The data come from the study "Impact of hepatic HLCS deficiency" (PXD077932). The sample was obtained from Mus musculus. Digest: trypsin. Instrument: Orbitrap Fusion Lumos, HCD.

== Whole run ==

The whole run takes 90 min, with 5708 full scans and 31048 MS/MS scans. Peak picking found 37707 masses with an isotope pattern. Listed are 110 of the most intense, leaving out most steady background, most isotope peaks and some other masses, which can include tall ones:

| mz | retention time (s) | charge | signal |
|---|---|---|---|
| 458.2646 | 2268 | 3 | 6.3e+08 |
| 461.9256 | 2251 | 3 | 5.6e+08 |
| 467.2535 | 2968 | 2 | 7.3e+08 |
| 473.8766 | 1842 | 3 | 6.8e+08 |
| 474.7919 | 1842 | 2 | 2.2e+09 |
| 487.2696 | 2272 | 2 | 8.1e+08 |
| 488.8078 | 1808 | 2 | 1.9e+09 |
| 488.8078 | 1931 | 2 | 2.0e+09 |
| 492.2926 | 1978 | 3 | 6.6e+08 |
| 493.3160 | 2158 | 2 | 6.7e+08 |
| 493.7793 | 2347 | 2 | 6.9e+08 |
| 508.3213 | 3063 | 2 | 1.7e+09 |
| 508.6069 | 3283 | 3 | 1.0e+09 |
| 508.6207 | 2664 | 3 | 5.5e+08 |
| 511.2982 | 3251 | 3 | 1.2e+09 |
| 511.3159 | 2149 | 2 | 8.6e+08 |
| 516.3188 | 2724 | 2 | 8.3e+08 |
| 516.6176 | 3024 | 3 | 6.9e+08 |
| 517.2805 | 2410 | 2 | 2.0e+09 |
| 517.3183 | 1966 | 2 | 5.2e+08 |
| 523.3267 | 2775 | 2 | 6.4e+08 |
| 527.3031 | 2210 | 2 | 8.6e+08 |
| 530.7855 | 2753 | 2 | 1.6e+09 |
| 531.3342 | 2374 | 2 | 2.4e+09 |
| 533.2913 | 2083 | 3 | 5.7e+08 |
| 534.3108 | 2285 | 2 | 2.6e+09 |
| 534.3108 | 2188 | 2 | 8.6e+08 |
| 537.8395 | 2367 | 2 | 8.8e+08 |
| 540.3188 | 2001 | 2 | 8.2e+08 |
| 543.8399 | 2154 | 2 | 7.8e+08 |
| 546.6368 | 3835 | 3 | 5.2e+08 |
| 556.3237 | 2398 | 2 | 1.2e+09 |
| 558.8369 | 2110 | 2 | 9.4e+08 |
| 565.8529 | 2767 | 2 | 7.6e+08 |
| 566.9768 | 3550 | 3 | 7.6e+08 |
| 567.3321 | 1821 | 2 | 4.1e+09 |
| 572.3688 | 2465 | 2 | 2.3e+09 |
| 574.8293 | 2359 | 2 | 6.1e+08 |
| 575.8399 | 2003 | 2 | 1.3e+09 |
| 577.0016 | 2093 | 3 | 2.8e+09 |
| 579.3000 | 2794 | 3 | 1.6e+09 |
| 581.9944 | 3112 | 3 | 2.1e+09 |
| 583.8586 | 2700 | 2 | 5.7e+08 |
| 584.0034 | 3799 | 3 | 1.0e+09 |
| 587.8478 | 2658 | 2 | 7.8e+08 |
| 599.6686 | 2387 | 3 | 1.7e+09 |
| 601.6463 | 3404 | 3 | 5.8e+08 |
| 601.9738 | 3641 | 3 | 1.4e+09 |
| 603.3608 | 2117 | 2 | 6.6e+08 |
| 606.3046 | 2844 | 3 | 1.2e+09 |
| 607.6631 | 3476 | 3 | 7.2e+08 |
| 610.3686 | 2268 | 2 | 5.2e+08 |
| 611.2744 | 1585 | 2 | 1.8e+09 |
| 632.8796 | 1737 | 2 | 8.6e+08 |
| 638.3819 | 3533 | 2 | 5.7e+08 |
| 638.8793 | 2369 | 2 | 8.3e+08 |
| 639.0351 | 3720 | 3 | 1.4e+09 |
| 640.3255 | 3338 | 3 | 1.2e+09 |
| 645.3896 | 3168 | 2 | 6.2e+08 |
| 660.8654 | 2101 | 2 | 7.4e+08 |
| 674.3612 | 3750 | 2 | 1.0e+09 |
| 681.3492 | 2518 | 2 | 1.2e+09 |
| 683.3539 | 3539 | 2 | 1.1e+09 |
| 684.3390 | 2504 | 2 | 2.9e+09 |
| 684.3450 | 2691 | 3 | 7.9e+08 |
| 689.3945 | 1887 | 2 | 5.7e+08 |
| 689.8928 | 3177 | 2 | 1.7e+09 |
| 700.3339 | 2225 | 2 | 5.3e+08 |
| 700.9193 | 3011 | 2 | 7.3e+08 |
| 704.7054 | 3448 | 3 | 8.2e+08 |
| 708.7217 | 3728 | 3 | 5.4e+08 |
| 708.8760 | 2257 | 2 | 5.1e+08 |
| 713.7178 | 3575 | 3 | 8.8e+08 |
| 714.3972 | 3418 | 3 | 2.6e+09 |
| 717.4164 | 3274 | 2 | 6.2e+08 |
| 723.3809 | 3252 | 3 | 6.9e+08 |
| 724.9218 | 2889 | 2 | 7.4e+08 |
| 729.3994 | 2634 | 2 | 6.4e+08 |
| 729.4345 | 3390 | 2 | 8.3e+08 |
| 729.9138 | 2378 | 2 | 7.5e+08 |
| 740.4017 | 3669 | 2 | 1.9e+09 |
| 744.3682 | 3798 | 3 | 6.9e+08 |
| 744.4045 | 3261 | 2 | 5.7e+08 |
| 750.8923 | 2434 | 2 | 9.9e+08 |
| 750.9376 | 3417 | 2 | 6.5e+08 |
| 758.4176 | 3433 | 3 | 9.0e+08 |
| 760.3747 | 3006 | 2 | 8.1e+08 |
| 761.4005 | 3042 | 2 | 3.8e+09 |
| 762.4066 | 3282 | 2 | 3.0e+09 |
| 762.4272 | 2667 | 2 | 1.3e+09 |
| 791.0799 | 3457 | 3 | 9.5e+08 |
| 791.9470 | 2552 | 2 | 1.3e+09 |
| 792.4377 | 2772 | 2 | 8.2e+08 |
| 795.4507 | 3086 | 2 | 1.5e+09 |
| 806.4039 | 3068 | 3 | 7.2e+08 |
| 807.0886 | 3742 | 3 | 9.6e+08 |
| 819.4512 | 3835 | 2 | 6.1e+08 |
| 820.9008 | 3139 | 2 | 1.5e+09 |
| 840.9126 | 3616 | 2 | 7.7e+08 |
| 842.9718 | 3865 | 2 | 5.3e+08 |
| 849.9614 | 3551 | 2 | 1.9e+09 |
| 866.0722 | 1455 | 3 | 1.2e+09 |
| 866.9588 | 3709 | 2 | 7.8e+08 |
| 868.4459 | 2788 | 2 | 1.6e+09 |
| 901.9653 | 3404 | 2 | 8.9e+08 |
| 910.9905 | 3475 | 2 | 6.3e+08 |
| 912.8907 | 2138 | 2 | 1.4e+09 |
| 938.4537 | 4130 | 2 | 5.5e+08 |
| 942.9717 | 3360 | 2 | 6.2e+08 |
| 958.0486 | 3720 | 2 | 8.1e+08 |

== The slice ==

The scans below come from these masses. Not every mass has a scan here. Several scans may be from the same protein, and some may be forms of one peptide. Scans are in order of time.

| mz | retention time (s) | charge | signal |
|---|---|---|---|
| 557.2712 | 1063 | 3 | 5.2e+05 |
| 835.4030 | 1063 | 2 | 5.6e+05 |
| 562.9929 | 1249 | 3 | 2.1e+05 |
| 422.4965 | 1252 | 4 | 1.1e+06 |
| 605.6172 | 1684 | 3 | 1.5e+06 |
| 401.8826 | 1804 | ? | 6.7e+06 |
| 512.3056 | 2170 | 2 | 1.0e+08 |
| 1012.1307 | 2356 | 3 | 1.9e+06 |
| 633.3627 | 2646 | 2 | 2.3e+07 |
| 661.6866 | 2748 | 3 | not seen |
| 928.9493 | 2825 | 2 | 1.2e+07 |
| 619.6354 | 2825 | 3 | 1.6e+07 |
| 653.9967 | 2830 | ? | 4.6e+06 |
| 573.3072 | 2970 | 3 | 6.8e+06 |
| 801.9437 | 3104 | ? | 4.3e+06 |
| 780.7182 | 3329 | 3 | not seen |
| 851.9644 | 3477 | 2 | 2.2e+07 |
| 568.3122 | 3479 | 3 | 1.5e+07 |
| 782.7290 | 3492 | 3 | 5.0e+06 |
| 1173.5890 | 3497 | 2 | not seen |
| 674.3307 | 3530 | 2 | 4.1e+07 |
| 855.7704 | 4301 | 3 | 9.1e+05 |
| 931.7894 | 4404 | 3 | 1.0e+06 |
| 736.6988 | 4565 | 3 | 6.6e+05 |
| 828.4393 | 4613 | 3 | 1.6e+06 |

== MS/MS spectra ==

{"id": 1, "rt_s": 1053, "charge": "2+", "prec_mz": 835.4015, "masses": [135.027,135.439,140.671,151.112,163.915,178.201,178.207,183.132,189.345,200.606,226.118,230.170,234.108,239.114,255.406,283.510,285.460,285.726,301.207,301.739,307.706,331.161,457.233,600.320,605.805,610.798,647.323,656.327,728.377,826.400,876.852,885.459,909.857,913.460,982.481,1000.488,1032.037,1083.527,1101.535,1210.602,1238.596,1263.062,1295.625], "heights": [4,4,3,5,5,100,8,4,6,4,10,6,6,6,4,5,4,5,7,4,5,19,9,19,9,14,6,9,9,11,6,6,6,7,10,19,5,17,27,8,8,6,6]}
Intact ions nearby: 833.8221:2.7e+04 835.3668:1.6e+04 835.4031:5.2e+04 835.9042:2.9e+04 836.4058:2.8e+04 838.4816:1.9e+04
Peak identities: [(234.108, "y2 +QS"), (331.161, "y3 +P"), (301.207, "b1 +[TMT6plex]-A"), (600.320, "b4 +SPD"), (728.377, "b5 +Q"), (913.460, "b7 +NA"), (1000.488, "b8 +S"), (1101.535, "b9 +T"), (1238.596, "b10 +H"), (982.481, "b8-H2O"), (1083.527, "b9-H2O"), (610.798, "b10-H2O++"), (885.459, "a7"), (1210.602, "a10"), (826.400, "prec-H2O++"), (230.170, "whole tag")]
Leading candidate: [TMT6plex]-ASPDQNASTHTPQS
Match confidence: 99%
Protein: Clathrin interactor 1 (Clint1, Q99KN9)

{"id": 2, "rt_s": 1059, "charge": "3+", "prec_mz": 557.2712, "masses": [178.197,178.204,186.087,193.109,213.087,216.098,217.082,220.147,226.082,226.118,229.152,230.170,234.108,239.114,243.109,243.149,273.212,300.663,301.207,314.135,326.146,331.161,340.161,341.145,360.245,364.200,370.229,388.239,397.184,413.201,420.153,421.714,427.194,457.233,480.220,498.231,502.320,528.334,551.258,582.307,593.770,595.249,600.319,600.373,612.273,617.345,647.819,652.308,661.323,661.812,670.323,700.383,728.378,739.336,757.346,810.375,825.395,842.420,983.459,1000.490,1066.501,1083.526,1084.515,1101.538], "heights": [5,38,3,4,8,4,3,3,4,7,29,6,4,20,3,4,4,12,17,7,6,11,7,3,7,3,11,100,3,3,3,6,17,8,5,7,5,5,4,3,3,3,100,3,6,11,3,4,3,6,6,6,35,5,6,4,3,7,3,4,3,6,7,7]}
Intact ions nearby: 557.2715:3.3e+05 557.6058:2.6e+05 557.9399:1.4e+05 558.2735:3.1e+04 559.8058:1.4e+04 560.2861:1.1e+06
Same neutral mass as scan 1, in a different charge state and at about the same time. The peaks in common include scan 1's b1, b4, b5, b8, b9, y2 and y3.
Peak identities: [(234.108, "y2 +QS"), (331.161, "y3 +P"), (757.346, "y7"), (301.207, "b1 +[TMT6plex]-A"), (388.239, "b2 +S"), (600.319, "b4 +PD"), (728.378, "b5 +Q"), (842.420, "b6 +N"), (1000.490, "b8 +AS"), (1101.538, "b9 +T"), (216.098, "y2-H2O"), (217.082, "y2-NH3"), (314.135, "y3-NH3"), (652.308, "y6-H2O"), (739.336, "y7-H2O"), (810.375, "y8-H2O"), (370.229, "b2-H2O"), (582.307, "b4-H2O"), (825.395, "b6-NH3"), (983.459, "b8-NH3"), (1083.526, "b9-H2O"), (1084.515, "b9-NH3"), (661.323, "b11-H2O++"), (661.812, "b11-NH3++"), (273.212, "a1"), (360.245, "a2"), (700.383, "a5"), (186.087, "internal NA"), (213.087, "internal PD"), (226.118, "internal PQ"), (239.114, "internal TH"), (243.109, "internal QN"), (326.146, "internal STH"), (340.161, "internal THT"), (341.145, "internal PDQ"), (397.184, "internal ASTH"), (427.194, "internal STHT"), (230.170, "whole tag")]
Leading candidate: [TMT6plex]-ASPDQNASTHTPQS
Match confidence: 99%
Protein: Clathrin interactor 1 (Clint1, Q99KN9)

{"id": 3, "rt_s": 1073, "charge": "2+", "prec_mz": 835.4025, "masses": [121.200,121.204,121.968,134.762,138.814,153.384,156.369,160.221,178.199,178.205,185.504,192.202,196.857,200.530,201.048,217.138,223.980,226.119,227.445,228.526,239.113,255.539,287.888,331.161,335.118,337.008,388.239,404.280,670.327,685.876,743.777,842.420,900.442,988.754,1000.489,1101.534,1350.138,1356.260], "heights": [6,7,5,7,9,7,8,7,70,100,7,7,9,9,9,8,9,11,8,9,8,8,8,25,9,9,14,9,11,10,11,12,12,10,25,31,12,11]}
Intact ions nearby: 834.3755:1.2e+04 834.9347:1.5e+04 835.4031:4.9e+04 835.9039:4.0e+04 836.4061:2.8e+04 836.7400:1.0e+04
Same neutral mass as scan 2, in a different charge state and at about the same time. The peaks in common include scan 2's b2, b6, b8, b9 and y3.
Peak identities: [(331.161, "y3 +PQS"), (388.239, "b2 +[TMT6plex]-AS"), (842.420, "b6"), (1000.489, "b8 +AS"), (1101.534, "b9 +T")]
Leading candidate: [TMT6plex]-ASPDQNASTHTPQS
Match confidence: 85%
Protein: Clathrin interactor 1 (Clint1, Q99KN9)

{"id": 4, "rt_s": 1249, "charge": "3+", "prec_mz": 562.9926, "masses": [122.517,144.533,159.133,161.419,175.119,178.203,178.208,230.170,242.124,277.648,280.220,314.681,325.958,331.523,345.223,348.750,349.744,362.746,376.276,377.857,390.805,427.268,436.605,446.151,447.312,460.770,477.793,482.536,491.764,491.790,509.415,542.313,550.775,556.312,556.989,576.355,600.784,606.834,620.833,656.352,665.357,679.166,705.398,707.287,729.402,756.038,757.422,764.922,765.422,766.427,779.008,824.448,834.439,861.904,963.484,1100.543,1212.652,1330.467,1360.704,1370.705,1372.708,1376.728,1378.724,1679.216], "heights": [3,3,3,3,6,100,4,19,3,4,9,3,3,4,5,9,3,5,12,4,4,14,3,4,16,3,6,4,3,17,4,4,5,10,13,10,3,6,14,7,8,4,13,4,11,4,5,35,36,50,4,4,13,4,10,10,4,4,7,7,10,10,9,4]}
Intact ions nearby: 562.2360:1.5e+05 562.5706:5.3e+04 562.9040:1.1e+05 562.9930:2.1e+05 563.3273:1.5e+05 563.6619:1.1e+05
Peak identities: [(376.276, "y1 +K[TMT6plex]"), (447.312, "y2 +A"), (576.355, "y3 +E"), (705.398, "y4 +E"), (834.439, "y5 +E"), (963.484, "y6 +E"), (1100.543, "y7 +H"), (550.775, "y7++"), (362.746, "b2++ +[TMT6plex]-K[TMT6plex]H"), (427.268, "b3++ +E"), (491.790, "b4++ +E"), (556.312, "b5++ +E"), (620.833, "b6++ +E"), (656.352, "b7++ +A"), (556.989, "prec-H2O+++"), (230.170, "whole tag")]
Leading candidate: [TMT6plex]-K[TMT6plex]HEEEEAK[TMT6plex]
Match confidence: 99%
Protein: Proteasome subunit alpha type-4 (Psma4, Q9R1P0)

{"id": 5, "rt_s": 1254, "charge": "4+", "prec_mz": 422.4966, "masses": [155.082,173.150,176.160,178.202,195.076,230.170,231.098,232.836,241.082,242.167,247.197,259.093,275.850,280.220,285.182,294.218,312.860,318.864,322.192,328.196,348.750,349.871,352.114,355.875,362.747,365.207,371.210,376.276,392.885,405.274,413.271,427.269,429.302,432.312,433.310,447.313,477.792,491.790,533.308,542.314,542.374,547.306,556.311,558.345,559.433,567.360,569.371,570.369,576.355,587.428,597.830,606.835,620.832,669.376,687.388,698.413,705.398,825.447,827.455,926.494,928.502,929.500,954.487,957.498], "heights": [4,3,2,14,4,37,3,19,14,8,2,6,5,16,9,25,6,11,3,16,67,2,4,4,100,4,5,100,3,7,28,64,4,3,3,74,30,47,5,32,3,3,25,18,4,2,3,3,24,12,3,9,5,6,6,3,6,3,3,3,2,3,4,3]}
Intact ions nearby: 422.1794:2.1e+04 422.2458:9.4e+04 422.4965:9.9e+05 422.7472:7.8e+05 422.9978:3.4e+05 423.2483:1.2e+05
The same neutral mass as scan 4, at another charge and at about the same time. Shared peaks include scan 4's b3++, b4++, b5++, b6++, y1, y2, y3 and y4.
Peak identities: [(376.276, "y1 +K[TMT6plex]"), (447.313, "y2 +A"), (576.355, "y3 +E"), (705.398, "y4 +E"), (587.428, "b1 +[TMT6plex]-K[TMT6plex]"), (294.218, "b1++"), (362.747, "b2++ +H"), (242.167, "b2+++"), (427.269, "b3++ +E"), (285.182, "b3+++"), (491.790, "b4++ +E"), (328.196, "b4+++"), (556.311, "b5++ +E"), (371.210, "b5+++"), (620.832, "b6++ +E"), (429.302, "y2-H2O"), (558.345, "y3-H2O"), (687.388, "y4-H2O"), (547.306, "b5-H2O++"), (559.433, "a1"), (231.098, "internal EE-CO"), (241.082, "internal EE-H2O"), (259.093, "internal EE"), (230.170, "whole tag")]
Leading candidate: [TMT6plex]-K[TMT6plex]HEEEEAK[TMT6plex]
Match confidence: 99%
Protein: Proteasome subunit alpha type-4 (Psma4, Q9R1P0)

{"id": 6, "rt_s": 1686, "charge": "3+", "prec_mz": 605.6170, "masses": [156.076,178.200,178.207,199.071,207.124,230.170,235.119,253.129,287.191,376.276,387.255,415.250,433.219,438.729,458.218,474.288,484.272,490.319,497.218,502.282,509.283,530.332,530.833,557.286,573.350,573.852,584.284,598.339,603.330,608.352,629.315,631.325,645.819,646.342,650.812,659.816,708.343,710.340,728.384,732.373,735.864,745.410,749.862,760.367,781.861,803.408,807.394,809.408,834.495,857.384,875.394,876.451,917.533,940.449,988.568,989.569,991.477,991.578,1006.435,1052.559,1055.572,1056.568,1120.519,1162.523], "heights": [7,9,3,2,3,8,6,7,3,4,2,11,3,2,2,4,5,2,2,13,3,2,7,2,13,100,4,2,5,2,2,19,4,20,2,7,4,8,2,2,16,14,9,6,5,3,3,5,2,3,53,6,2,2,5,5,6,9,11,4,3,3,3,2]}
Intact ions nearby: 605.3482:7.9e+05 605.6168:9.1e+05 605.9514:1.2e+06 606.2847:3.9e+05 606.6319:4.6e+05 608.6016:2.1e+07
Peak identities: [(156.076, "y1 +H"), (253.129, "y2 +P"), (497.218, "y4 +PM[Oxidation]"), (710.340, "y6 +GR"), (809.408, "y7 +V"), (940.449, "y8 +M"), (287.191, "b1 +[TMT6plex]-G"), (415.250, "b2 +Q"), (502.282, "b3 +S"), (631.325, "b4 +E"), (760.367, "b5 +E"), (875.394, "b6 +D"), (1006.435, "b7 +M"), (1162.523, "b9 +VG"), (659.816, "b10++ +R"), (708.343, "b11++ +P"), (781.861, "b12++ +M[Oxidation]"), (235.119, "y2-H2O"), (433.219, "y4-CH4SO"), (646.342, "y6-CH4SO"), (745.410, "y7-CH4SO"), (876.451, "y8-CH4SO"), (991.477, "y9-CH4SO"), (1120.519, "y10-CH4SO"), (484.272, "b3-H2O"), (857.384, "b6-H2O"), (650.812, "b10-H2O++"), (387.255, "a2"), (474.288, "a3"), (603.330, "a4"), (732.373, "a5"), (584.284, "prec-CH4SO+++"), (458.218, "internal GRPM[Oxidation]"), (230.170, "whole tag")]
Leading candidate: [TMT6plex]-GQSEEDMVGRPM[Oxidation]PH
Match confidence: 99%
Protein: Xanthine dehydrogenase/oxidase (Xdh, Q00519)

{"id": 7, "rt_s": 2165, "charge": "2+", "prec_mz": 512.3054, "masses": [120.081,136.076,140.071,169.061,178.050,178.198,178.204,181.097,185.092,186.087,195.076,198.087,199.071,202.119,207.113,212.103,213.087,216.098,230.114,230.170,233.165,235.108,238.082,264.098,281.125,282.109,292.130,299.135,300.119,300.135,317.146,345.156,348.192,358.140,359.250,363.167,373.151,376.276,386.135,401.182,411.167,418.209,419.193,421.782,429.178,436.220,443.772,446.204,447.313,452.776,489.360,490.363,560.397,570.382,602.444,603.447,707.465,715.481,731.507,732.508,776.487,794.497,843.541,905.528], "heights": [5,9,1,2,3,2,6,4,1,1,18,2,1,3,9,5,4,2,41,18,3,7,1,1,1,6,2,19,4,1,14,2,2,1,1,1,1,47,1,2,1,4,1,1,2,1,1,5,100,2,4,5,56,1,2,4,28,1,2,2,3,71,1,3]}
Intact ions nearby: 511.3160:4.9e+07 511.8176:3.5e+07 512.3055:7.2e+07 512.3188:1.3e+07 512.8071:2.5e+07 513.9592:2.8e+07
Peak identities: [(376.276, "y1 +K[TMT6plex]"), (447.313, "y2 +A"), (560.397, "y3 +I"), (707.465, "y4 +F"), (794.497, "y5 +S"), (230.114, "b2 +TQ"), (317.146, "b3 +S"), (359.250, "y1-NH3"), (776.487, "y5-H2O"), (905.528, "y6-NH3"), (452.776, "y6-H2O++"), (212.103, "b2-H2O"), (213.087, "b2-NH3"), (299.135, "b3-H2O"), (300.119, "b3-NH3"), (446.204, "b4-H2O"), (202.119, "a2"), (198.087, "internal QS-H2O"), (207.113, "internal SF-CO"), (216.098, "internal QS"), (235.108, "internal SF"), (345.156, "internal QSF-H2O"), (348.192, "internal SFI"), (363.167, "internal QSF"), (120.081, "imm. F"), (230.170, "whole tag")]
Leading candidate: TQSFIAK[TMT6plex]
Match confidence: 99%
Protein: Xanthine dehydrogenase/oxidase (Xdh, Q00519)

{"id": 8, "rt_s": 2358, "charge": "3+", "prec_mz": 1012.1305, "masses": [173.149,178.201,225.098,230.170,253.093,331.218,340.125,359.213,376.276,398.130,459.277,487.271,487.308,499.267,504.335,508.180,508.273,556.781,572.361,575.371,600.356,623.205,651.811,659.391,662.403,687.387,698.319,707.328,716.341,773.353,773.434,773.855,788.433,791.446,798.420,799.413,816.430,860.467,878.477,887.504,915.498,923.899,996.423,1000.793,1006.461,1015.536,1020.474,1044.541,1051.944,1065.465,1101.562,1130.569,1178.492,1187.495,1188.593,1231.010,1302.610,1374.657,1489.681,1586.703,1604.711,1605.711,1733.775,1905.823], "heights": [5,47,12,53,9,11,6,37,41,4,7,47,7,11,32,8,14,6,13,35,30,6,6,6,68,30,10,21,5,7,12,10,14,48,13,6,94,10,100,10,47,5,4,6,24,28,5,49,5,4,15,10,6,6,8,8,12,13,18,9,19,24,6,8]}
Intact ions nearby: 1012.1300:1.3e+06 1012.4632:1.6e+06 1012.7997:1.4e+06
Peak identities: [(376.276, "y1 +K[TMT6plex]"), (504.335, "y2 +Q"), (575.371, "y3 +A"), (662.403, "y4 +S"), (791.446, "y5 +E"), (878.477, "y6 +S"), (1015.536, "y7 +H"), (508.273, "y7++"), (1130.569, "y8 +D"), (1302.610, "y10 +GD"), (651.811, "y10++"), (773.353, "y12++ +DQ"), (923.899, "y15++ +GED"), (359.213, "b1 +[TMT6plex]-E"), (487.271, "b2 +Q"), (600.356, "b3 +L"), (687.387, "b4 +S"), (816.430, "b5 +E"), (915.498, "b6 +V"), (1044.541, "b7 +E"), (1101.562, "b8 +G"), (1188.593, "b9 +S"), (1374.657, "b11 +GE"), (1489.681, "b12 +D"), (1604.711, "b13 +D"), (487.308, "y2-NH3"), (773.434, "y5-H2O"), (860.467, "y6-H2O"), (499.267, "y7-H2O++"), (556.781, "y8-H2O++"), (707.328, "y11-NH3++"), (798.420, "b5-H2O"), (1586.703, "b13-H2O"), (331.218, "a1"), (459.277, "a2"), (572.361, "a3"), (659.391, "a4"), (788.433, "a5"), (887.504, "a6"), (1006.461, "prec-NH3+++"), (225.098, "internal HS"), (253.093, "internal DH"), (340.125, "internal DHS"), (230.170, "whole tag"), (773.855, "y12++ isotope"), (1605.711, "b13 isotope")]
Leading candidate: [TMT6plex]-EQLSEVEGSGEDDQGDDHSESAQK[TMT6plex]
Match confidence: 99%
Protein: Ubiquitin carboxyl-terminal hydrolase 4 (Usp4, P35123)

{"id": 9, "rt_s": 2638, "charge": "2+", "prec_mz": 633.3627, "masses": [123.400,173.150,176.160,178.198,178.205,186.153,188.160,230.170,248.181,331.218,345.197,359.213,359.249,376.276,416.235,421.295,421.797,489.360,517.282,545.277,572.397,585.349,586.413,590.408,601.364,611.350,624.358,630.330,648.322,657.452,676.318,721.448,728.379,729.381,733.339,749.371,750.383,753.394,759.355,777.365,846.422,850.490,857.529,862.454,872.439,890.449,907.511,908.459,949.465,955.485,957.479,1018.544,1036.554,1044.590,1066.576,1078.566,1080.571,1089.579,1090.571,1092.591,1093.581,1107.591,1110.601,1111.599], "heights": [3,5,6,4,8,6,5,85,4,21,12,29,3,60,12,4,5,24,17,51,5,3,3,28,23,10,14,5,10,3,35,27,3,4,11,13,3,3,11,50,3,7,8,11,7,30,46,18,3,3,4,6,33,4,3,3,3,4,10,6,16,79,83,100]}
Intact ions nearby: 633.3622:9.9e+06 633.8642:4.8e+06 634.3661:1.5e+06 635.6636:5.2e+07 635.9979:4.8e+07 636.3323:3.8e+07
Peak identities: [(376.276, "y1 +K[TMT6plex]"), (489.360, "y2 +L"), (590.408, "y3 +T"), (721.448, "y4 +M"), (850.490, "y5 +E"), (907.511, "y6 +G"), (359.213, "b1 +[TMT6plex]-E"), (416.235, "b2 +G"), (545.277, "b3 +E"), (676.318, "b4 +M"), (777.365, "b5 +T"), (890.449, "b6 +L"), (359.249, "y1-NH3"), (572.397, "y3-H2O"), (759.355, "b5-H2O"), (872.439, "b6-H2O"), (331.218, "a1"), (517.282, "a3"), (648.322, "a4"), (749.371, "a5"), (862.454, "a6"), (624.358, "prec-H2O++"), (230.170, "whole tag")]
Leading candidate: [TMT6plex]-EGEMTLK[TMT6plex]
Match confidence: 99%
Protein: Proteasome subunit alpha type-4 (Psma4, Q9R1P0)

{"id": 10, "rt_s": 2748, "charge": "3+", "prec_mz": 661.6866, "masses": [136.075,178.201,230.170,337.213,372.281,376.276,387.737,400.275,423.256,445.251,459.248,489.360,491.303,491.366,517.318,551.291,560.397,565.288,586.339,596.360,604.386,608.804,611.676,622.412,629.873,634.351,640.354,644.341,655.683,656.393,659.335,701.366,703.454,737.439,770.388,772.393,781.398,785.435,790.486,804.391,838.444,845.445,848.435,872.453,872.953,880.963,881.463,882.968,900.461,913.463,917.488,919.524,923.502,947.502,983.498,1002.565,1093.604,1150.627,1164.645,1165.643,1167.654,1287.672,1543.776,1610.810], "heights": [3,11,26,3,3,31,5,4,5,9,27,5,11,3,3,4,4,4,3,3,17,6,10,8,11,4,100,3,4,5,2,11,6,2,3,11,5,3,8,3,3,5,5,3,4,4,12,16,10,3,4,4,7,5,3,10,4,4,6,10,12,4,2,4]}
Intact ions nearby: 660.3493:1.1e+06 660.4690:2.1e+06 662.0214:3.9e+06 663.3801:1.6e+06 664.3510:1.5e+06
Peak identities: [(376.276, "y1 +K[TMT6plex]"), (491.303, "y2 +D"), (604.386, "y3 +L"), (703.454, "y4 +V"), (790.486, "y5 +S"), (919.524, "y6 +E"), (517.318, "b3 +[TMT6plex]-SLS"), (337.213, "b4++ +R"), (917.488, "b6 +ED"), (459.248, "b6++"), (804.391, "b12++"), (1002.565, "y7-CH4SO"), (656.393, "b4-NH3"), (785.435, "b5-NH3"), (900.461, "b6-NH3"), (1543.776, "b12-CH4SO"), (640.354, "prec-CH4SO+++"), (655.683, "prec-H2O+++"), (230.170, "whole tag")]
Leading candidate: [TMT6plex]-SLSREDM[Oxidation]ESVLDK[TMT6plex]
Match confidence: 99%
Protein: Signal recognition particle receptor subunit alpha (Srpra, Q9DBG7)

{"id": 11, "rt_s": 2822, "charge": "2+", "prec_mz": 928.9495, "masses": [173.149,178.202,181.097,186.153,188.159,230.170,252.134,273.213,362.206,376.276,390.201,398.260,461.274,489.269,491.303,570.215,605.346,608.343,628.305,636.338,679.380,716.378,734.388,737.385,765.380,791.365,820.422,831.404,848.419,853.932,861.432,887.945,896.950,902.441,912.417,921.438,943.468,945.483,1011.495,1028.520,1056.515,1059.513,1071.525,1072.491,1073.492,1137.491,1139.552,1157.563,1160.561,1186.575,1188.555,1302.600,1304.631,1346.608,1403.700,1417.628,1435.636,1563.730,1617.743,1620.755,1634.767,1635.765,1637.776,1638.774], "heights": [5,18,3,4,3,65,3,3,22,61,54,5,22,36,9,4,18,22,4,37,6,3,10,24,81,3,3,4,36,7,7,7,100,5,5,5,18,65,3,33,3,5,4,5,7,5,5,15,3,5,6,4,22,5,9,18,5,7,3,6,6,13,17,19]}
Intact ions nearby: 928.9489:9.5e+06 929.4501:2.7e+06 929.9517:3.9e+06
Peak identities: [(376.276, "y1 +K[TMT6plex]"), (491.303, "y2 +D"), (605.346, "y3 +N"), (734.388, "y4 +E"), (945.483, "y6 +PN"), (390.201, "b1 +[TMT6plex]-C[Carbamidomethyl]"), (489.269, "b2 +V"), (636.338, "b3 +F"), (765.380, "b4 +E"), (912.417, "b5 +M[Oxidation]"), (716.378, "y4-H2O"), (831.404, "y5-NH3"), (1028.520, "y7-CH4SO"), (1157.563, "y8-CH4SO"), (1304.631, "y9-CH4SO"), (1403.700, "y10-CH4SO"), (848.419, "b5-CH4SO"), (1059.513, "b7-CH4SO"), (1188.555, "b8-CH4SO"), (1302.600, "b9-CH4SO"), (1417.628, "b10-CH4SO"), (362.206, "a1"), (461.274, "a2"), (608.343, "a3"), (737.385, "a4"), (896.950, "prec-CH4SO++"), (570.215, "internal PNEND"), (230.170, "whole tag")]
Leading candidate: [TMT6plex]-C[Carbamidomethyl]VFEM[Oxidation]PNENDK[TMT6plex]
Match confidence: 99%
Protein: Vesicle-associated membrane protein-associated protein A (Vapa, Q9WV55)

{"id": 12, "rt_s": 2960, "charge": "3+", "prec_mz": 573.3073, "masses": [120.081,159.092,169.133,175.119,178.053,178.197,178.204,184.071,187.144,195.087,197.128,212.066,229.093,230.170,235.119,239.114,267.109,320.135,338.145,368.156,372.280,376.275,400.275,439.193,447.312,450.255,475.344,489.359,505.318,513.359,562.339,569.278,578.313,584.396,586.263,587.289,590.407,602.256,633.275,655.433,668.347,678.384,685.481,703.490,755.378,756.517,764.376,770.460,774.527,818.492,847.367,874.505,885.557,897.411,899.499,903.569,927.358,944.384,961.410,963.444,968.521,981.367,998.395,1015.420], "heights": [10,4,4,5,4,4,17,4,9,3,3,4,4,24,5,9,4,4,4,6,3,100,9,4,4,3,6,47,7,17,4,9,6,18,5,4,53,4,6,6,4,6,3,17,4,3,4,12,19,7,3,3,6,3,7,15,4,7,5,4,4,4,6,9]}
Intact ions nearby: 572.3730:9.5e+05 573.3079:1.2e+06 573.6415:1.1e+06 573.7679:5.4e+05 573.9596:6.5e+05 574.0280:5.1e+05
Peak identities: [(376.275, "y1 +K[TMT6plex]"), (489.359, "y2 +L"), (590.407, "y3 +T"), (703.490, "y4 +L"), (774.527, "y5 +A"), (903.569, "y6 +E"), (229.093, "b3 +GGN"), (944.384, "b9"), (1015.420, "b10 +A"), (685.481, "y4-H2O"), (756.517, "y5-H2O"), (885.557, "y6-H2O"), (562.339, "y8-H2O++"), (212.066, "b3-NH3"), (927.358, "b9-NH3"), (998.395, "b10-NH3"), (239.114, "internal TH"), (267.109, "internal HE"), (320.135, "internal HEA-H2O"), (338.145, "internal HEA"), (368.156, "internal THE"), (439.193, "internal THEA"), (120.081, "imm. F"), (230.170, "whole tag")]
Leading candidate: GGNNSFTHEALTLK[TMT6plex]
Match confidence: 99%
Protein: Signal recognition particle receptor subunit alpha (Srpra, Q9DBG7)

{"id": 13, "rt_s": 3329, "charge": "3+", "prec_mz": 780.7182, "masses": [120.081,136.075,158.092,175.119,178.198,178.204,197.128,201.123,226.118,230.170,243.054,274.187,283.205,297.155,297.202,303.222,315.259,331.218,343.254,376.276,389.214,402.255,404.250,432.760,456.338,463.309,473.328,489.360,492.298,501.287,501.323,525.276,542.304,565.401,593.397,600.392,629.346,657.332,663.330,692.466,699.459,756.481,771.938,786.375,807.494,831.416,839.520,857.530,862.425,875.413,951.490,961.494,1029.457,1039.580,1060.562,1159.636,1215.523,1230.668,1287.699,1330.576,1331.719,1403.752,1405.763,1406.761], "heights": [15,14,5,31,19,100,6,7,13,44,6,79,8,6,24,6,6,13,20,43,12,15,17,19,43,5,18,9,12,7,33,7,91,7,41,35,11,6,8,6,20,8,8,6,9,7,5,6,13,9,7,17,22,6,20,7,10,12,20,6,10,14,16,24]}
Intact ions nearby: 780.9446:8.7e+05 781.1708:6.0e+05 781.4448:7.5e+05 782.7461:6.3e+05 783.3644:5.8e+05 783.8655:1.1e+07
Peak identities: [(175.119, "y1 +R"), (542.304, "y5"), (657.332, "y6 +D"), (786.375, "y7 +E"), (1029.457, "y10 +GGE"), (1215.523, "y12 +GE"), (343.254, "b1 +[TMT6plex]-I"), (456.338, "b2 +L"), (593.397, "b3 +H"), (297.202, "b3++"), (692.466, "b4 +V"), (807.494, "b5 +N[Deamidated]"), (404.250, "b5++"), (432.760, "b6++ +G"), (158.092, "y1-NH3"), (525.276, "y5-NH3"), (315.259, "a1"), (565.401, "a3"), (297.155, "internal PQA"), (120.081, "imm. F"), (230.170, "whole tag")]
Leading candidate: [TMT6plex]-ILHVN[Deamidated]GFNGEGGEEDPQAAR
Match confidence: 99%
Protein: Guanine nucleotide-binding protein G(s) subunit alpha isoforms XLas (Gnas, Q6R0H7)

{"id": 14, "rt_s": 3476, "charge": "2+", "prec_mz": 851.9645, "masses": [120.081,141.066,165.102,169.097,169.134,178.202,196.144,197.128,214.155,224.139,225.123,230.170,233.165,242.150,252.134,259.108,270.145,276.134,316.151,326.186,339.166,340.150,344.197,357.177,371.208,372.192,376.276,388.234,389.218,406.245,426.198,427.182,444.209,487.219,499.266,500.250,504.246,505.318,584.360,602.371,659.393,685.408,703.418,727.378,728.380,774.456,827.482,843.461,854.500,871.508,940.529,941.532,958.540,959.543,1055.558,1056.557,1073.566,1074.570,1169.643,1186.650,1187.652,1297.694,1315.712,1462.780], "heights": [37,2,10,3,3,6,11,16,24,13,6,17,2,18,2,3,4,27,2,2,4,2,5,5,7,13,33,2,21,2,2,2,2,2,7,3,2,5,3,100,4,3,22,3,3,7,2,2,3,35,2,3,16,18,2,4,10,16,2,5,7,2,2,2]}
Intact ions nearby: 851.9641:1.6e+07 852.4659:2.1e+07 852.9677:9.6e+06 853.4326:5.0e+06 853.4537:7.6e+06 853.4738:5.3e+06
Peak identities: [(376.276, "y1 +K[TMT6plex]"), (505.318, "y2 +E"), (602.371, "y3 +P"), (703.418, "y4 +T"), (774.456, "y5 +A"), (871.508, "y6 +P"), (958.540, "y7 +S"), (1073.566, "y8 +D"), (1186.650, "y9 +L"), (242.150, "b2 +QL"), (389.218, "b3 +F"), (584.360, "y3-H2O"), (685.408, "y4-H2O"), (940.529, "y7-H2O"), (1055.558, "y8-H2O"), (1297.694, "y10-NH3"), (224.139, "b2-H2O"), (225.123, "b2-NH3"), (371.208, "b3-H2O"), (372.192, "b3-NH3"), (499.266, "b4-H2O"), (500.250, "b4-NH3"), (727.378, "b6-H2O"), (214.155, "a2"), (169.097, "internal PA"), (252.134, "internal PAT-H2O"), (270.145, "internal PAT"), (276.134, "internal FQ"), (316.151, "internal LDS"), (357.177, "internal QLD"), (444.209, "internal QLDS"), (504.246, "internal FQLD"), (120.081, "imm. F"), (230.170, "whole tag"), (959.543, "y7 isotope")]
Leading candidate: QLFQLDSPATPEK[TMT6plex]
Match confidence: 99%
Protein: Xanthine dehydrogenase/oxidase (Xdh, Q00519)

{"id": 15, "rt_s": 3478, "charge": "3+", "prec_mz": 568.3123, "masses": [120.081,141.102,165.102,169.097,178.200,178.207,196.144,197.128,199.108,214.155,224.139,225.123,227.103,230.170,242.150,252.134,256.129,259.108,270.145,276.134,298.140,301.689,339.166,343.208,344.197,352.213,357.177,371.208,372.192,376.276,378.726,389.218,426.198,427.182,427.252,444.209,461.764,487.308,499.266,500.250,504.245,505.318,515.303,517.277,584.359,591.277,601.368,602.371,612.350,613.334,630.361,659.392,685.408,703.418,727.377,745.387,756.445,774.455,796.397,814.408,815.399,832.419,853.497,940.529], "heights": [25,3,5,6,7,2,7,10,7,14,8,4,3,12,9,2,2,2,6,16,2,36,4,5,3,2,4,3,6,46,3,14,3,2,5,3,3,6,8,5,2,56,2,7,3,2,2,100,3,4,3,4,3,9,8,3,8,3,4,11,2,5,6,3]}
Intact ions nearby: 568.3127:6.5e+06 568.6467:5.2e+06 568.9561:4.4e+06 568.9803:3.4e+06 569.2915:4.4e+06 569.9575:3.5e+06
The same neutral mass as scan 14, at another charge and at about the same time. Recurring here: that scan's b2, b3, y1, y2, y3, y4 and y5.
Peak identities: [(376.276, "y1 +K[TMT6plex]"), (505.318, "y2 +E"), (602.371, "y3 +P"), (301.689, "y3++"), (703.418, "y4 +T"), (352.213, "y4++"), (774.455, "y5 +A"), (242.150, "b2 +QL"), (389.218, "b3 +F"), (517.277, "b4 +Q"), (630.361, "b5 +L"), (745.387, "b6 +D"), (832.419, "b7 +S"), (487.308, "y2-H2O"), (584.359, "y3-H2O"), (685.408, "y4-H2O"), (343.208, "y4-H2O++"), (756.445, "y5-H2O"), (378.726, "y5-H2O++"), (853.497, "y6-H2O"), (427.252, "y6-H2O++"), (940.529, "y7-H2O"), (224.139, "b2-H2O"), (225.123, "b2-NH3"), (371.208, "b3-H2O"), (372.192, "b3-NH3"), (499.266, "b4-H2O"), (500.250, "b4-NH3"), (612.350, "b5-H2O"), (613.334, "b5-NH3"), (727.377, "b6-H2O"), (814.408, "b7-H2O"), (815.399, "b7-NH3"), (214.155, "a2"), (141.102, "internal PA-CO"), (169.097, "internal PA"), (199.108, "internal TP"), (227.103, "internal PE"), (252.134, "internal PAT-H2O"), (256.129, "internal SPA"), (270.145, "internal PAT"), (276.134, "internal FQ"), (357.177, "internal QLD"), (444.209, "internal QLDS"), (504.245, "internal FQLD"), (120.081, "imm. F"), (230.170, "whole tag")]
Leading candidate: QLFQLDSPATPEK[TMT6plex]
Match confidence: 99%
Protein: Xanthine dehydrogenase/oxidase (Xdh, Q00519)

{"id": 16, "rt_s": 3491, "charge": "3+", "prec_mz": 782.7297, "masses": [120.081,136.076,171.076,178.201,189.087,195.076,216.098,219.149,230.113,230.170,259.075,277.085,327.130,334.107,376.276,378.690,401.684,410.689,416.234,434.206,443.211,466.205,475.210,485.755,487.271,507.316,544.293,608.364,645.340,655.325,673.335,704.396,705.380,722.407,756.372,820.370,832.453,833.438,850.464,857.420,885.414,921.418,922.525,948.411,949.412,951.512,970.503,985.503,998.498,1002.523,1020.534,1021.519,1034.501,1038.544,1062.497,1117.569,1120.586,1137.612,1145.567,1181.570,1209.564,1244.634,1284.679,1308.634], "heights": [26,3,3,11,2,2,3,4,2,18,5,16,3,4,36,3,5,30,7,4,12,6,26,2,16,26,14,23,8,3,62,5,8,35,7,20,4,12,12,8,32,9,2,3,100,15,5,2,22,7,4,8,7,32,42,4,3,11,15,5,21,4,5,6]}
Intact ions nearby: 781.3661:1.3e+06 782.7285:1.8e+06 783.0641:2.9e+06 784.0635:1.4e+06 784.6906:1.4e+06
Peak identities: [(376.276, "y1 +K[TMT6plex]"), (507.316, "y2 +M"), (608.364, "y3 +T"), (722.407, "y4 +N"), (850.464, "y5 +Q"), (951.512, "y6 +T"), (1038.544, "y7 +S"), (1137.612, "y8 +V"), (1284.679, "y9 +F"), (416.234, "b2 +[TMT6plex]-GE"), (487.271, "b3 +A"), (544.293, "b4 +G"), (673.335, "b5 +E"), (820.370, "b6 +M[Oxidation]"), (949.412, "b7 +E"), (1062.497, "b8 +L"), (1209.564, "b9 +F"), (1308.634, "b10 +V"), (704.396, "y4-H2O"), (705.380, "y4-NH3"), (832.453, "y5-H2O"), (833.438, "y5-NH3"), (1020.534, "y7-H2O"), (1021.519, "y7-NH3"), (1120.586, "y8-NH3"), (655.325, "b5-H2O"), (756.372, "b6-CH4SO"), (885.414, "b7-CH4SO"), (998.498, "b8-CH4SO"), (1145.567, "b9-CH4SO"), (1244.634, "b10-CH4SO"), (645.340, "a5"), (921.418, "a7"), (1034.501, "a8"), (1181.570, "a9"), (171.076, "internal ST-H2O"), (189.087, "internal ST"), (216.098, "internal NT"), (230.113, "internal TQ"), (259.075, "internal EM[Oxidation]-H2O"), (277.085, "internal EM[Oxidation]"), (334.107, "internal GEM[Oxidation]"), (120.081, "imm. F"), (230.170, "whole tag")]
Leading candidate: [TMT6plex]-GEAGEM[Oxidation]ELFVSTQNTMK[TMT6plex]
Match confidence: 99%
Protein: Xanthine dehydrogenase/oxidase (Xdh, Q00519)

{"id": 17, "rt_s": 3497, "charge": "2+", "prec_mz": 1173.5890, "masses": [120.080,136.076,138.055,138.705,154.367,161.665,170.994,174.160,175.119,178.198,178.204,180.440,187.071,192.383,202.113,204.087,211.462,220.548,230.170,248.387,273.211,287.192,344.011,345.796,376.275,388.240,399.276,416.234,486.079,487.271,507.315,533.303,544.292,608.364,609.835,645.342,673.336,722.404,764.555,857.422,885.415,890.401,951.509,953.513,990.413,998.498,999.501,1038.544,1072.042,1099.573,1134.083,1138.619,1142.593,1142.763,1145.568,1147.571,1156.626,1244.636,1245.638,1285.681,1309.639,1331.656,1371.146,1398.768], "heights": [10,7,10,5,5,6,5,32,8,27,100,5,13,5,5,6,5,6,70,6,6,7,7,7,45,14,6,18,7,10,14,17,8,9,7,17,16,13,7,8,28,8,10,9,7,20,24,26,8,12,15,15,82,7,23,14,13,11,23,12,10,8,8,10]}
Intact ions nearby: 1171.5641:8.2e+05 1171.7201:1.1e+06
Same neutral mass as scan 16, in a different charge state and at about the same time. The peaks in common include scan 16's b4, b5, y1, y2, y3, y4, y6 and y7.
Peak identities: [(376.275, "y1 +K[TMT6plex]"), (507.315, "y2 +M"), (608.364, "y3 +T"), (722.404, "y4 +N"), (951.509, "y6 +TQ"), (1038.544, "y7 +S"), (287.192, "b1 +[TMT6plex]-G"), (416.234, "b2 +E"), (487.271, "b3 +A"), (544.292, "b4 +G"), (673.336, "b5 +E"), (885.415, "b7-CH4SO"), (998.498, "b8-CH4SO"), (1145.568, "b9-CH4SO"), (1244.636, "b10-CH4SO"), (388.240, "a2"), (645.342, "a5"), (120.080, "imm. F"), (230.170, "whole tag"), (999.501, "b8-CH4SO isotope")]
Leading candidate: [TMT6plex]-GEAGEM[Oxidation]ELFVSTQNTMK[TMT6plex]
Match confidence: 99%
Protein: Xanthine dehydrogenase/oxidase (Xdh, Q00519)

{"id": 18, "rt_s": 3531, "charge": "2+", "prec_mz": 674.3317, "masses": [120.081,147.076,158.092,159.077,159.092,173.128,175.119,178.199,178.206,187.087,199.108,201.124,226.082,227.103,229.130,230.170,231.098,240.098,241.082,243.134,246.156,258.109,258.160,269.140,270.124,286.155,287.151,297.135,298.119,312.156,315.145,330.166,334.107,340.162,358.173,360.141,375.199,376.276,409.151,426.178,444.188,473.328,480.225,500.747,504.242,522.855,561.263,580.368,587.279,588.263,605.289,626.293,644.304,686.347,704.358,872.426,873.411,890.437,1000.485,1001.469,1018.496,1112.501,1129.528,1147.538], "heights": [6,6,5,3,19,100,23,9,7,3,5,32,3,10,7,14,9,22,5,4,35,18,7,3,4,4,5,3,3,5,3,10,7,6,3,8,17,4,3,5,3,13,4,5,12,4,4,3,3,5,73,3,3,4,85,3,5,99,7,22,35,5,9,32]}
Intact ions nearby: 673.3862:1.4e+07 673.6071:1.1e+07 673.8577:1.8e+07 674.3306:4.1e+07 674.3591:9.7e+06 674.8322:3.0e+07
Peak identities: [(175.119, "y1 +R"), (246.156, "y2 +A"), (375.199, "y3 +E"), (504.242, "y4 +E"), (605.289, "y5 +T"), (704.358, "y6 +V"), (890.437, "y7 +W"), (1018.496, "y8 +Q"), (1147.538, "y9 +E"), (201.124, "b2 +SL"), (330.166, "b3 +E"), (644.304, "b5 +QW"), (158.092, "y1-NH3"), (229.130, "y2-NH3"), (358.173, "y3-NH3"), (587.279, "y5-H2O"), (588.263, "y5-NH3"), (686.347, "y6-H2O"), (872.426, "y7-H2O"), (873.411, "y7-NH3"), (1000.485, "y8-H2O"), (1001.469, "y8-NH3"), (500.747, "y8-H2O++"), (1129.528, "y9-H2O"), (312.156, "b3-H2O"), (626.293, "b5-H2O"), (173.128, "a2"), (231.098, "internal TE"), (240.098, "internal EQ-H2O"), (243.134, "internal LE"), (258.109, "internal EQ"), (258.160, "internal WV-CO"), (286.155, "internal WV"), (287.151, "internal QW-CO"), (315.145, "internal QW"), (360.141, "internal TEE"), (426.178, "internal EQW-H2O"), (444.188, "internal EQW"), (159.092, "imm. W")]
Leading candidate: SLEQWVTEEAR
Match confidence: 99%
Protein: Cytochrome P450 (Cyp2d22, Q9JKY7)

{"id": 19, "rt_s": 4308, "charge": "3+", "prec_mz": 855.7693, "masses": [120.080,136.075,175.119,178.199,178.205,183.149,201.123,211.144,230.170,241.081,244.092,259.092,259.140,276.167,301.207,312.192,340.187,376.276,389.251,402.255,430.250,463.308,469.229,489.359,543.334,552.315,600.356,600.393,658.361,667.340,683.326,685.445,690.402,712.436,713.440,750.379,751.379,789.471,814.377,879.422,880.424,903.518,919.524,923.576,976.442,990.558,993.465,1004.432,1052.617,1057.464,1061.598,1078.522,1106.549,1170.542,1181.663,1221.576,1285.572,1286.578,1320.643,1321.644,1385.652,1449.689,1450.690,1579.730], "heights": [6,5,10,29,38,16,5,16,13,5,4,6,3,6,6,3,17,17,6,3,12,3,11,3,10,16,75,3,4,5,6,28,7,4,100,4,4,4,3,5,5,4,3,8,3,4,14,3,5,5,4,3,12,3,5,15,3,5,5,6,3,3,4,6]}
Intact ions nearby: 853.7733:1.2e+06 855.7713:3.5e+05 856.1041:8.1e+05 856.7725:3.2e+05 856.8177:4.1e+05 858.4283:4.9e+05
Peak identities: [(175.119, "y1 +R"), (276.167, "y2 +T"), (389.251, "y3 +L"), (552.315, "y4 +Y"), (667.340, "y5 +D"), (814.377, "y6 +M[Oxidation]"), (1057.464, "y8 +NE"), (1170.542, "y9 +L"), (1285.572, "y10 +D"), (301.207, "b1 +[TMT6plex]-A"), (430.250, "b2 +E"), (543.334, "b3 +L"), (600.356, "b4 +G"), (713.440, "b5 +I"), (923.576, "b7 +PL"), (1052.617, "b8 +E"), (1181.663, "b9 +E"), (259.140, "y2-NH3"), (750.379, "y6-CH4SO"), (879.422, "y7-CH4SO"), (993.465, "y8-CH4SO"), (1106.549, "y9-CH4SO"), (1221.576, "y10-CH4SO"), (1320.643, "y11-CH4SO"), (1449.689, "y12-CH4SO"), (402.255, "a2"), (685.445, "a5"), (183.149, "internal IP-CO"), (211.144, "internal IP"), (241.081, "internal EE-H2O"), (244.092, "internal NE"), (259.092, "internal EE"), (340.187, "internal PLE"), (469.229, "internal PLEE"), (683.326, "internal PLEEVD"), (136.075, "imm. Y"), (230.170, "whole tag"), (880.424, "y7-CH4SO isotope"), (1321.644, "y11-CH4SO isotope"), (1450.690, "y12-CH4SO isotope")]
Leading candidate: [TMT6plex]-AELGIPLEEVDLNEM[Oxidation]DYLTR
Match confidence: 99%
Protein: Isopentenyl-diphosphate Delta-isomerase 1 (Idi1, P58044)

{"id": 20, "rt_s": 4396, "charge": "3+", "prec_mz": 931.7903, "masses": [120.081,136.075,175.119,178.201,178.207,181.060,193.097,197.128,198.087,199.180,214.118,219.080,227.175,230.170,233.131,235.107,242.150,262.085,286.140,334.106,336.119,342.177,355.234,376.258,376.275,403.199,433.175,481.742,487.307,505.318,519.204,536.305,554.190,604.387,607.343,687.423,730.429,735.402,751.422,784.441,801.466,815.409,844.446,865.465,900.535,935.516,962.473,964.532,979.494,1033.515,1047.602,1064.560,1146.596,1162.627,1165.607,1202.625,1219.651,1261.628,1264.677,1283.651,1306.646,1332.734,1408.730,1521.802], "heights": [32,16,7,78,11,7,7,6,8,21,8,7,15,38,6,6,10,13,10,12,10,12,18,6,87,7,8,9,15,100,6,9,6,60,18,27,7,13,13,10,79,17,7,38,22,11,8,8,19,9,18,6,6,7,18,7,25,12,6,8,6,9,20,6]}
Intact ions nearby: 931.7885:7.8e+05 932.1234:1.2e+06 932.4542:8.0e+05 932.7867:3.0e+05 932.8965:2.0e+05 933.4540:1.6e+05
Peak identities: no assignments
Leading candidate: none found

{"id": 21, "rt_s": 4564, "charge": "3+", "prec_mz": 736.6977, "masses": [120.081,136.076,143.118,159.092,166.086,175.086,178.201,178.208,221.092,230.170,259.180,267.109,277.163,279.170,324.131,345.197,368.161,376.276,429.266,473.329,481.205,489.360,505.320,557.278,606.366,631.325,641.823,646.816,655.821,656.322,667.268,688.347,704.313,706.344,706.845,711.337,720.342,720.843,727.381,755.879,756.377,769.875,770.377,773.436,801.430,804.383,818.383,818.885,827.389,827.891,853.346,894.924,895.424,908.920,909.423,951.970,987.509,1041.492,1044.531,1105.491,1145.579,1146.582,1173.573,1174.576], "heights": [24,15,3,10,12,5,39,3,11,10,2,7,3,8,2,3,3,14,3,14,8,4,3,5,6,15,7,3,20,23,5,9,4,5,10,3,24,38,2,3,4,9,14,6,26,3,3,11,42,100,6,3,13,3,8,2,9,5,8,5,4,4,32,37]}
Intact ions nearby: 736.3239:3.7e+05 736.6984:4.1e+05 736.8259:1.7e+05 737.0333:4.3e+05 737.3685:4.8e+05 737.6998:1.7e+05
Peak identities: [(166.086, "y1 +F"), (279.170, "y2 +L"), (429.266, "b2 +[TMT6plex]-AQ"), (631.325, "b4 +SD"), (688.347, "b5 +G"), (801.430, "b6 +I"), (987.509, "b7 +W"), (1044.531, "b8 +G"), (1173.573, "b9 +E"), (655.821, "b10++ +H"), (720.342, "b11++ +E"), (769.875, "b12++ +V"), (827.389, "b13++ +D"), (908.920, "b14++ +Y"), (646.816, "b10-H2O++"), (711.337, "b11-H2O++"), (818.383, "b13-H2O++"), (773.436, "a6"), (1145.579, "a9"), (324.131, "internal GEH"), (481.205, "internal HEVD"), (120.081, "imm. F"), (136.076, "imm. Y"), (159.092, "imm. W"), (230.170, "whole tag"), (656.322, "b10++ isotope"), (720.843, "b11++ isotope"), (770.377, "b12++ isotope"), (1146.582, "a9 isotope"), (1174.576, "b9 isotope")]
Leading candidate: [TMT6plex]-AQSDGIWGEHEVDYILF
Match confidence: 99%
Protein: Isopentenyl-diphosphate Delta-isomerase 1 (Idi1, P58044)

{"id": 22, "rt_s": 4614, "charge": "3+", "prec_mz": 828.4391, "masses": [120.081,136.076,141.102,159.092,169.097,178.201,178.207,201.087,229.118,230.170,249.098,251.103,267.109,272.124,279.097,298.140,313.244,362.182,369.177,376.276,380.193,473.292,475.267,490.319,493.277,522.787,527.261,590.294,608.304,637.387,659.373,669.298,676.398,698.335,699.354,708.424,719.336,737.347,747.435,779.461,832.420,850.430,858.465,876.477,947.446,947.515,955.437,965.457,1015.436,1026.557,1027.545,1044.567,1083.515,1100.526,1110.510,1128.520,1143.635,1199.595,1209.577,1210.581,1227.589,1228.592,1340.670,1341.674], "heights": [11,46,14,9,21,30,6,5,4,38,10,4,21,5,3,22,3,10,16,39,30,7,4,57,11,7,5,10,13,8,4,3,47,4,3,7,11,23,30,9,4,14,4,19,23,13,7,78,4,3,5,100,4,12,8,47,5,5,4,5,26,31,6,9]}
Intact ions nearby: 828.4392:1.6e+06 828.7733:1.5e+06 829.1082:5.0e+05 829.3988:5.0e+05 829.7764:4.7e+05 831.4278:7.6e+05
Peak identities: [(376.276, "y1 +K[TMT6plex]"), (490.319, "y2 +N"), (676.398, "y3 +W"), (747.435, "y4 +A"), (876.477, "y5 +E"), (947.515, "y6 +A"), (1044.567, "y7 +P"), (522.787, "y7++"), (1143.635, "y8 +V"), (267.109, "b2 +EH"), (380.193, "b3 +L"), (493.277, "b4 +I"), (608.304, "b5 +D"), (737.347, "b6 +E"), (369.177, "b6++"), (850.430, "b7 +L"), (965.457, "b8 +D"), (1128.520, "b9 +Y"), (1227.589, "b10 +V"), (1340.670, "b11 +L"), (473.292, "y2-NH3"), (659.373, "y3-NH3"), (858.465, "y5-H2O"), (1026.557, "y7-H2O"), (1027.545, "y7-NH3"), (249.098, "b2-H2O"), (362.182, "b3-H2O"), (475.267, "b4-H2O"), (590.294, "b5-H2O"), (719.336, "b6-H2O"), (832.420, "b7-H2O"), (947.446, "b8-H2O"), (1110.510, "b9-H2O"), (1209.577, "b10-H2O"), (1100.526, "a9"), (1199.595, "a10"), (141.102, "internal PA-CO"), (169.097, "internal PA"), (201.087, "internal AE"), (229.118, "internal ID"), (251.103, "internal DY-CO"), (272.124, "internal AEA"), (279.097, "internal DY"), (298.140, "internal PAE"), (669.298, "internal PAEAWN"), (136.076, "imm. Y"), (159.092, "imm. W"), (230.170, "whole tag"), (1210.581, "b10-H2O isotope"), (1228.592, "b10 isotope"), (1341.674, "b11 isotope")]
Leading candidate: EHLIDELDYVLVPAEAWNK[TMT6plex]
Match confidence: 99%
Protein: Ubiquitin carboxyl-terminal hydrolase 4 (Usp4, P35123)

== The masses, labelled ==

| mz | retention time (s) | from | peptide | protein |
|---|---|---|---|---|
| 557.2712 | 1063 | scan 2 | [TMT6plex]-ASPDQNASTHTPQS | Clint1 |
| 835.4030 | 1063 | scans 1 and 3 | [TMT6plex]-ASPDQNASTHTPQS | Clint1 |
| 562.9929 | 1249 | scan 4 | [TMT6plex]-K[TMT6plex]HEEEEAK[TMT6plex] | Psma4 |
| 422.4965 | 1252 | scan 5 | [TMT6plex]-K[TMT6plex]HEEEEAK[TMT6plex] | Psma4 |
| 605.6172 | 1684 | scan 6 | [TMT6plex]-GQSEEDMVGRPM[Oxidation]PH | Xdh |
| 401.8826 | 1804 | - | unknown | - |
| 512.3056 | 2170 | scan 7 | TQSFIAK[TMT6plex] | Xdh |
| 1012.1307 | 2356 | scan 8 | [TMT6plex]-EQLSEVEGSGEDDQGDDHSESAQK[TMT6plex] | Usp4 |
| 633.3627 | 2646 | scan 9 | [TMT6plex]-EGEMTLK[TMT6plex] | Psma4 |
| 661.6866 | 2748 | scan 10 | [TMT6plex]-SLSREDM[Oxidation]ESVLDK[TMT6plex] | Srpra |
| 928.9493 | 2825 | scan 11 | [TMT6plex]-C[Carbamidomethyl]VFEM[Oxidation]PNENDK[TMT6plex] | Vapa |
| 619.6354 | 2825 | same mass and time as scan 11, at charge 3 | [TMT6plex]-C[Carbamidomethyl]VFEM[Oxidation]PNENDK[TMT6plex] | Vapa |
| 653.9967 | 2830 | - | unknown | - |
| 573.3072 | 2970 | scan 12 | GGNNSFTHEALTLK[TMT6plex] | Srpra |
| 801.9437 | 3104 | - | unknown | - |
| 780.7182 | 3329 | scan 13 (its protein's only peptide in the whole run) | [TMT6plex]-ILHVN[Deamidated]GFNGEGGEEDPQAAR | Gnas (rests on one peptide) |
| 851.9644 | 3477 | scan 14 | QLFQLDSPATPEK[TMT6plex] | Xdh |
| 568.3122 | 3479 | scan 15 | QLFQLDSPATPEK[TMT6plex] | Xdh |
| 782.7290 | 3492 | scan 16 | [TMT6plex]-GEAGEM[Oxidation]ELFVSTQNTMK[TMT6plex] | Xdh |
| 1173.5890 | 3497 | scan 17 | [TMT6plex]-GEAGEM[Oxidation]ELFVSTQNTMK[TMT6plex] | Xdh |
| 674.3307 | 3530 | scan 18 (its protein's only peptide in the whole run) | SLEQWVTEEAR | Cyp2d22 (rests on one peptide) |
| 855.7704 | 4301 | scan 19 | [TMT6plex]-AELGIPLEEVDLNEM[Oxidation]DYLTR | Idi1 |
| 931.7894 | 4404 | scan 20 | unknown | - |
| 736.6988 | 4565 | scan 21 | [TMT6plex]-AQSDGIWGEHEVDYILF | Idi1 |
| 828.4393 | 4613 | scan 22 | EHLIDELDYVLVPAEAWNK[TMT6plex] | Usp4 |

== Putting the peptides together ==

- Scans 4, 5 and 9: 2 peptides of Proteasome subunit alpha type-4 (Psma4, Q9R1P0). These scans cover residues 181-187 and 239-246 of its 261 residues.
- Scans 6, 7, 14, 15, 16 and 17: 4 peptides of Xanthine dehydrogenase/oxidase (Xdh, Q00519). These scans cover residues 569-582, 758-781 and 1295-1307 of its 1335 residues.
- Scans 8 and 22: 2 peptides of Ubiquitin carboxyl-terminal hydrolase 4 (Usp4, P35123). These scans cover residues 85-103 and 672-695 of its 962 residues.
- Scans 10 and 12: 2 peptides of Signal recognition particle receptor subunit alpha (Srpra, Q9DBG7). These scans cover residues 42-55 and 330-342 of its 636 residues.
- Scans 19 and 21: 2 peptides of Isopentenyl-diphosphate Delta-isomerase 1 (Idi1, P58044). These scans cover residues 114-133 and 138-154 of its 227 residues.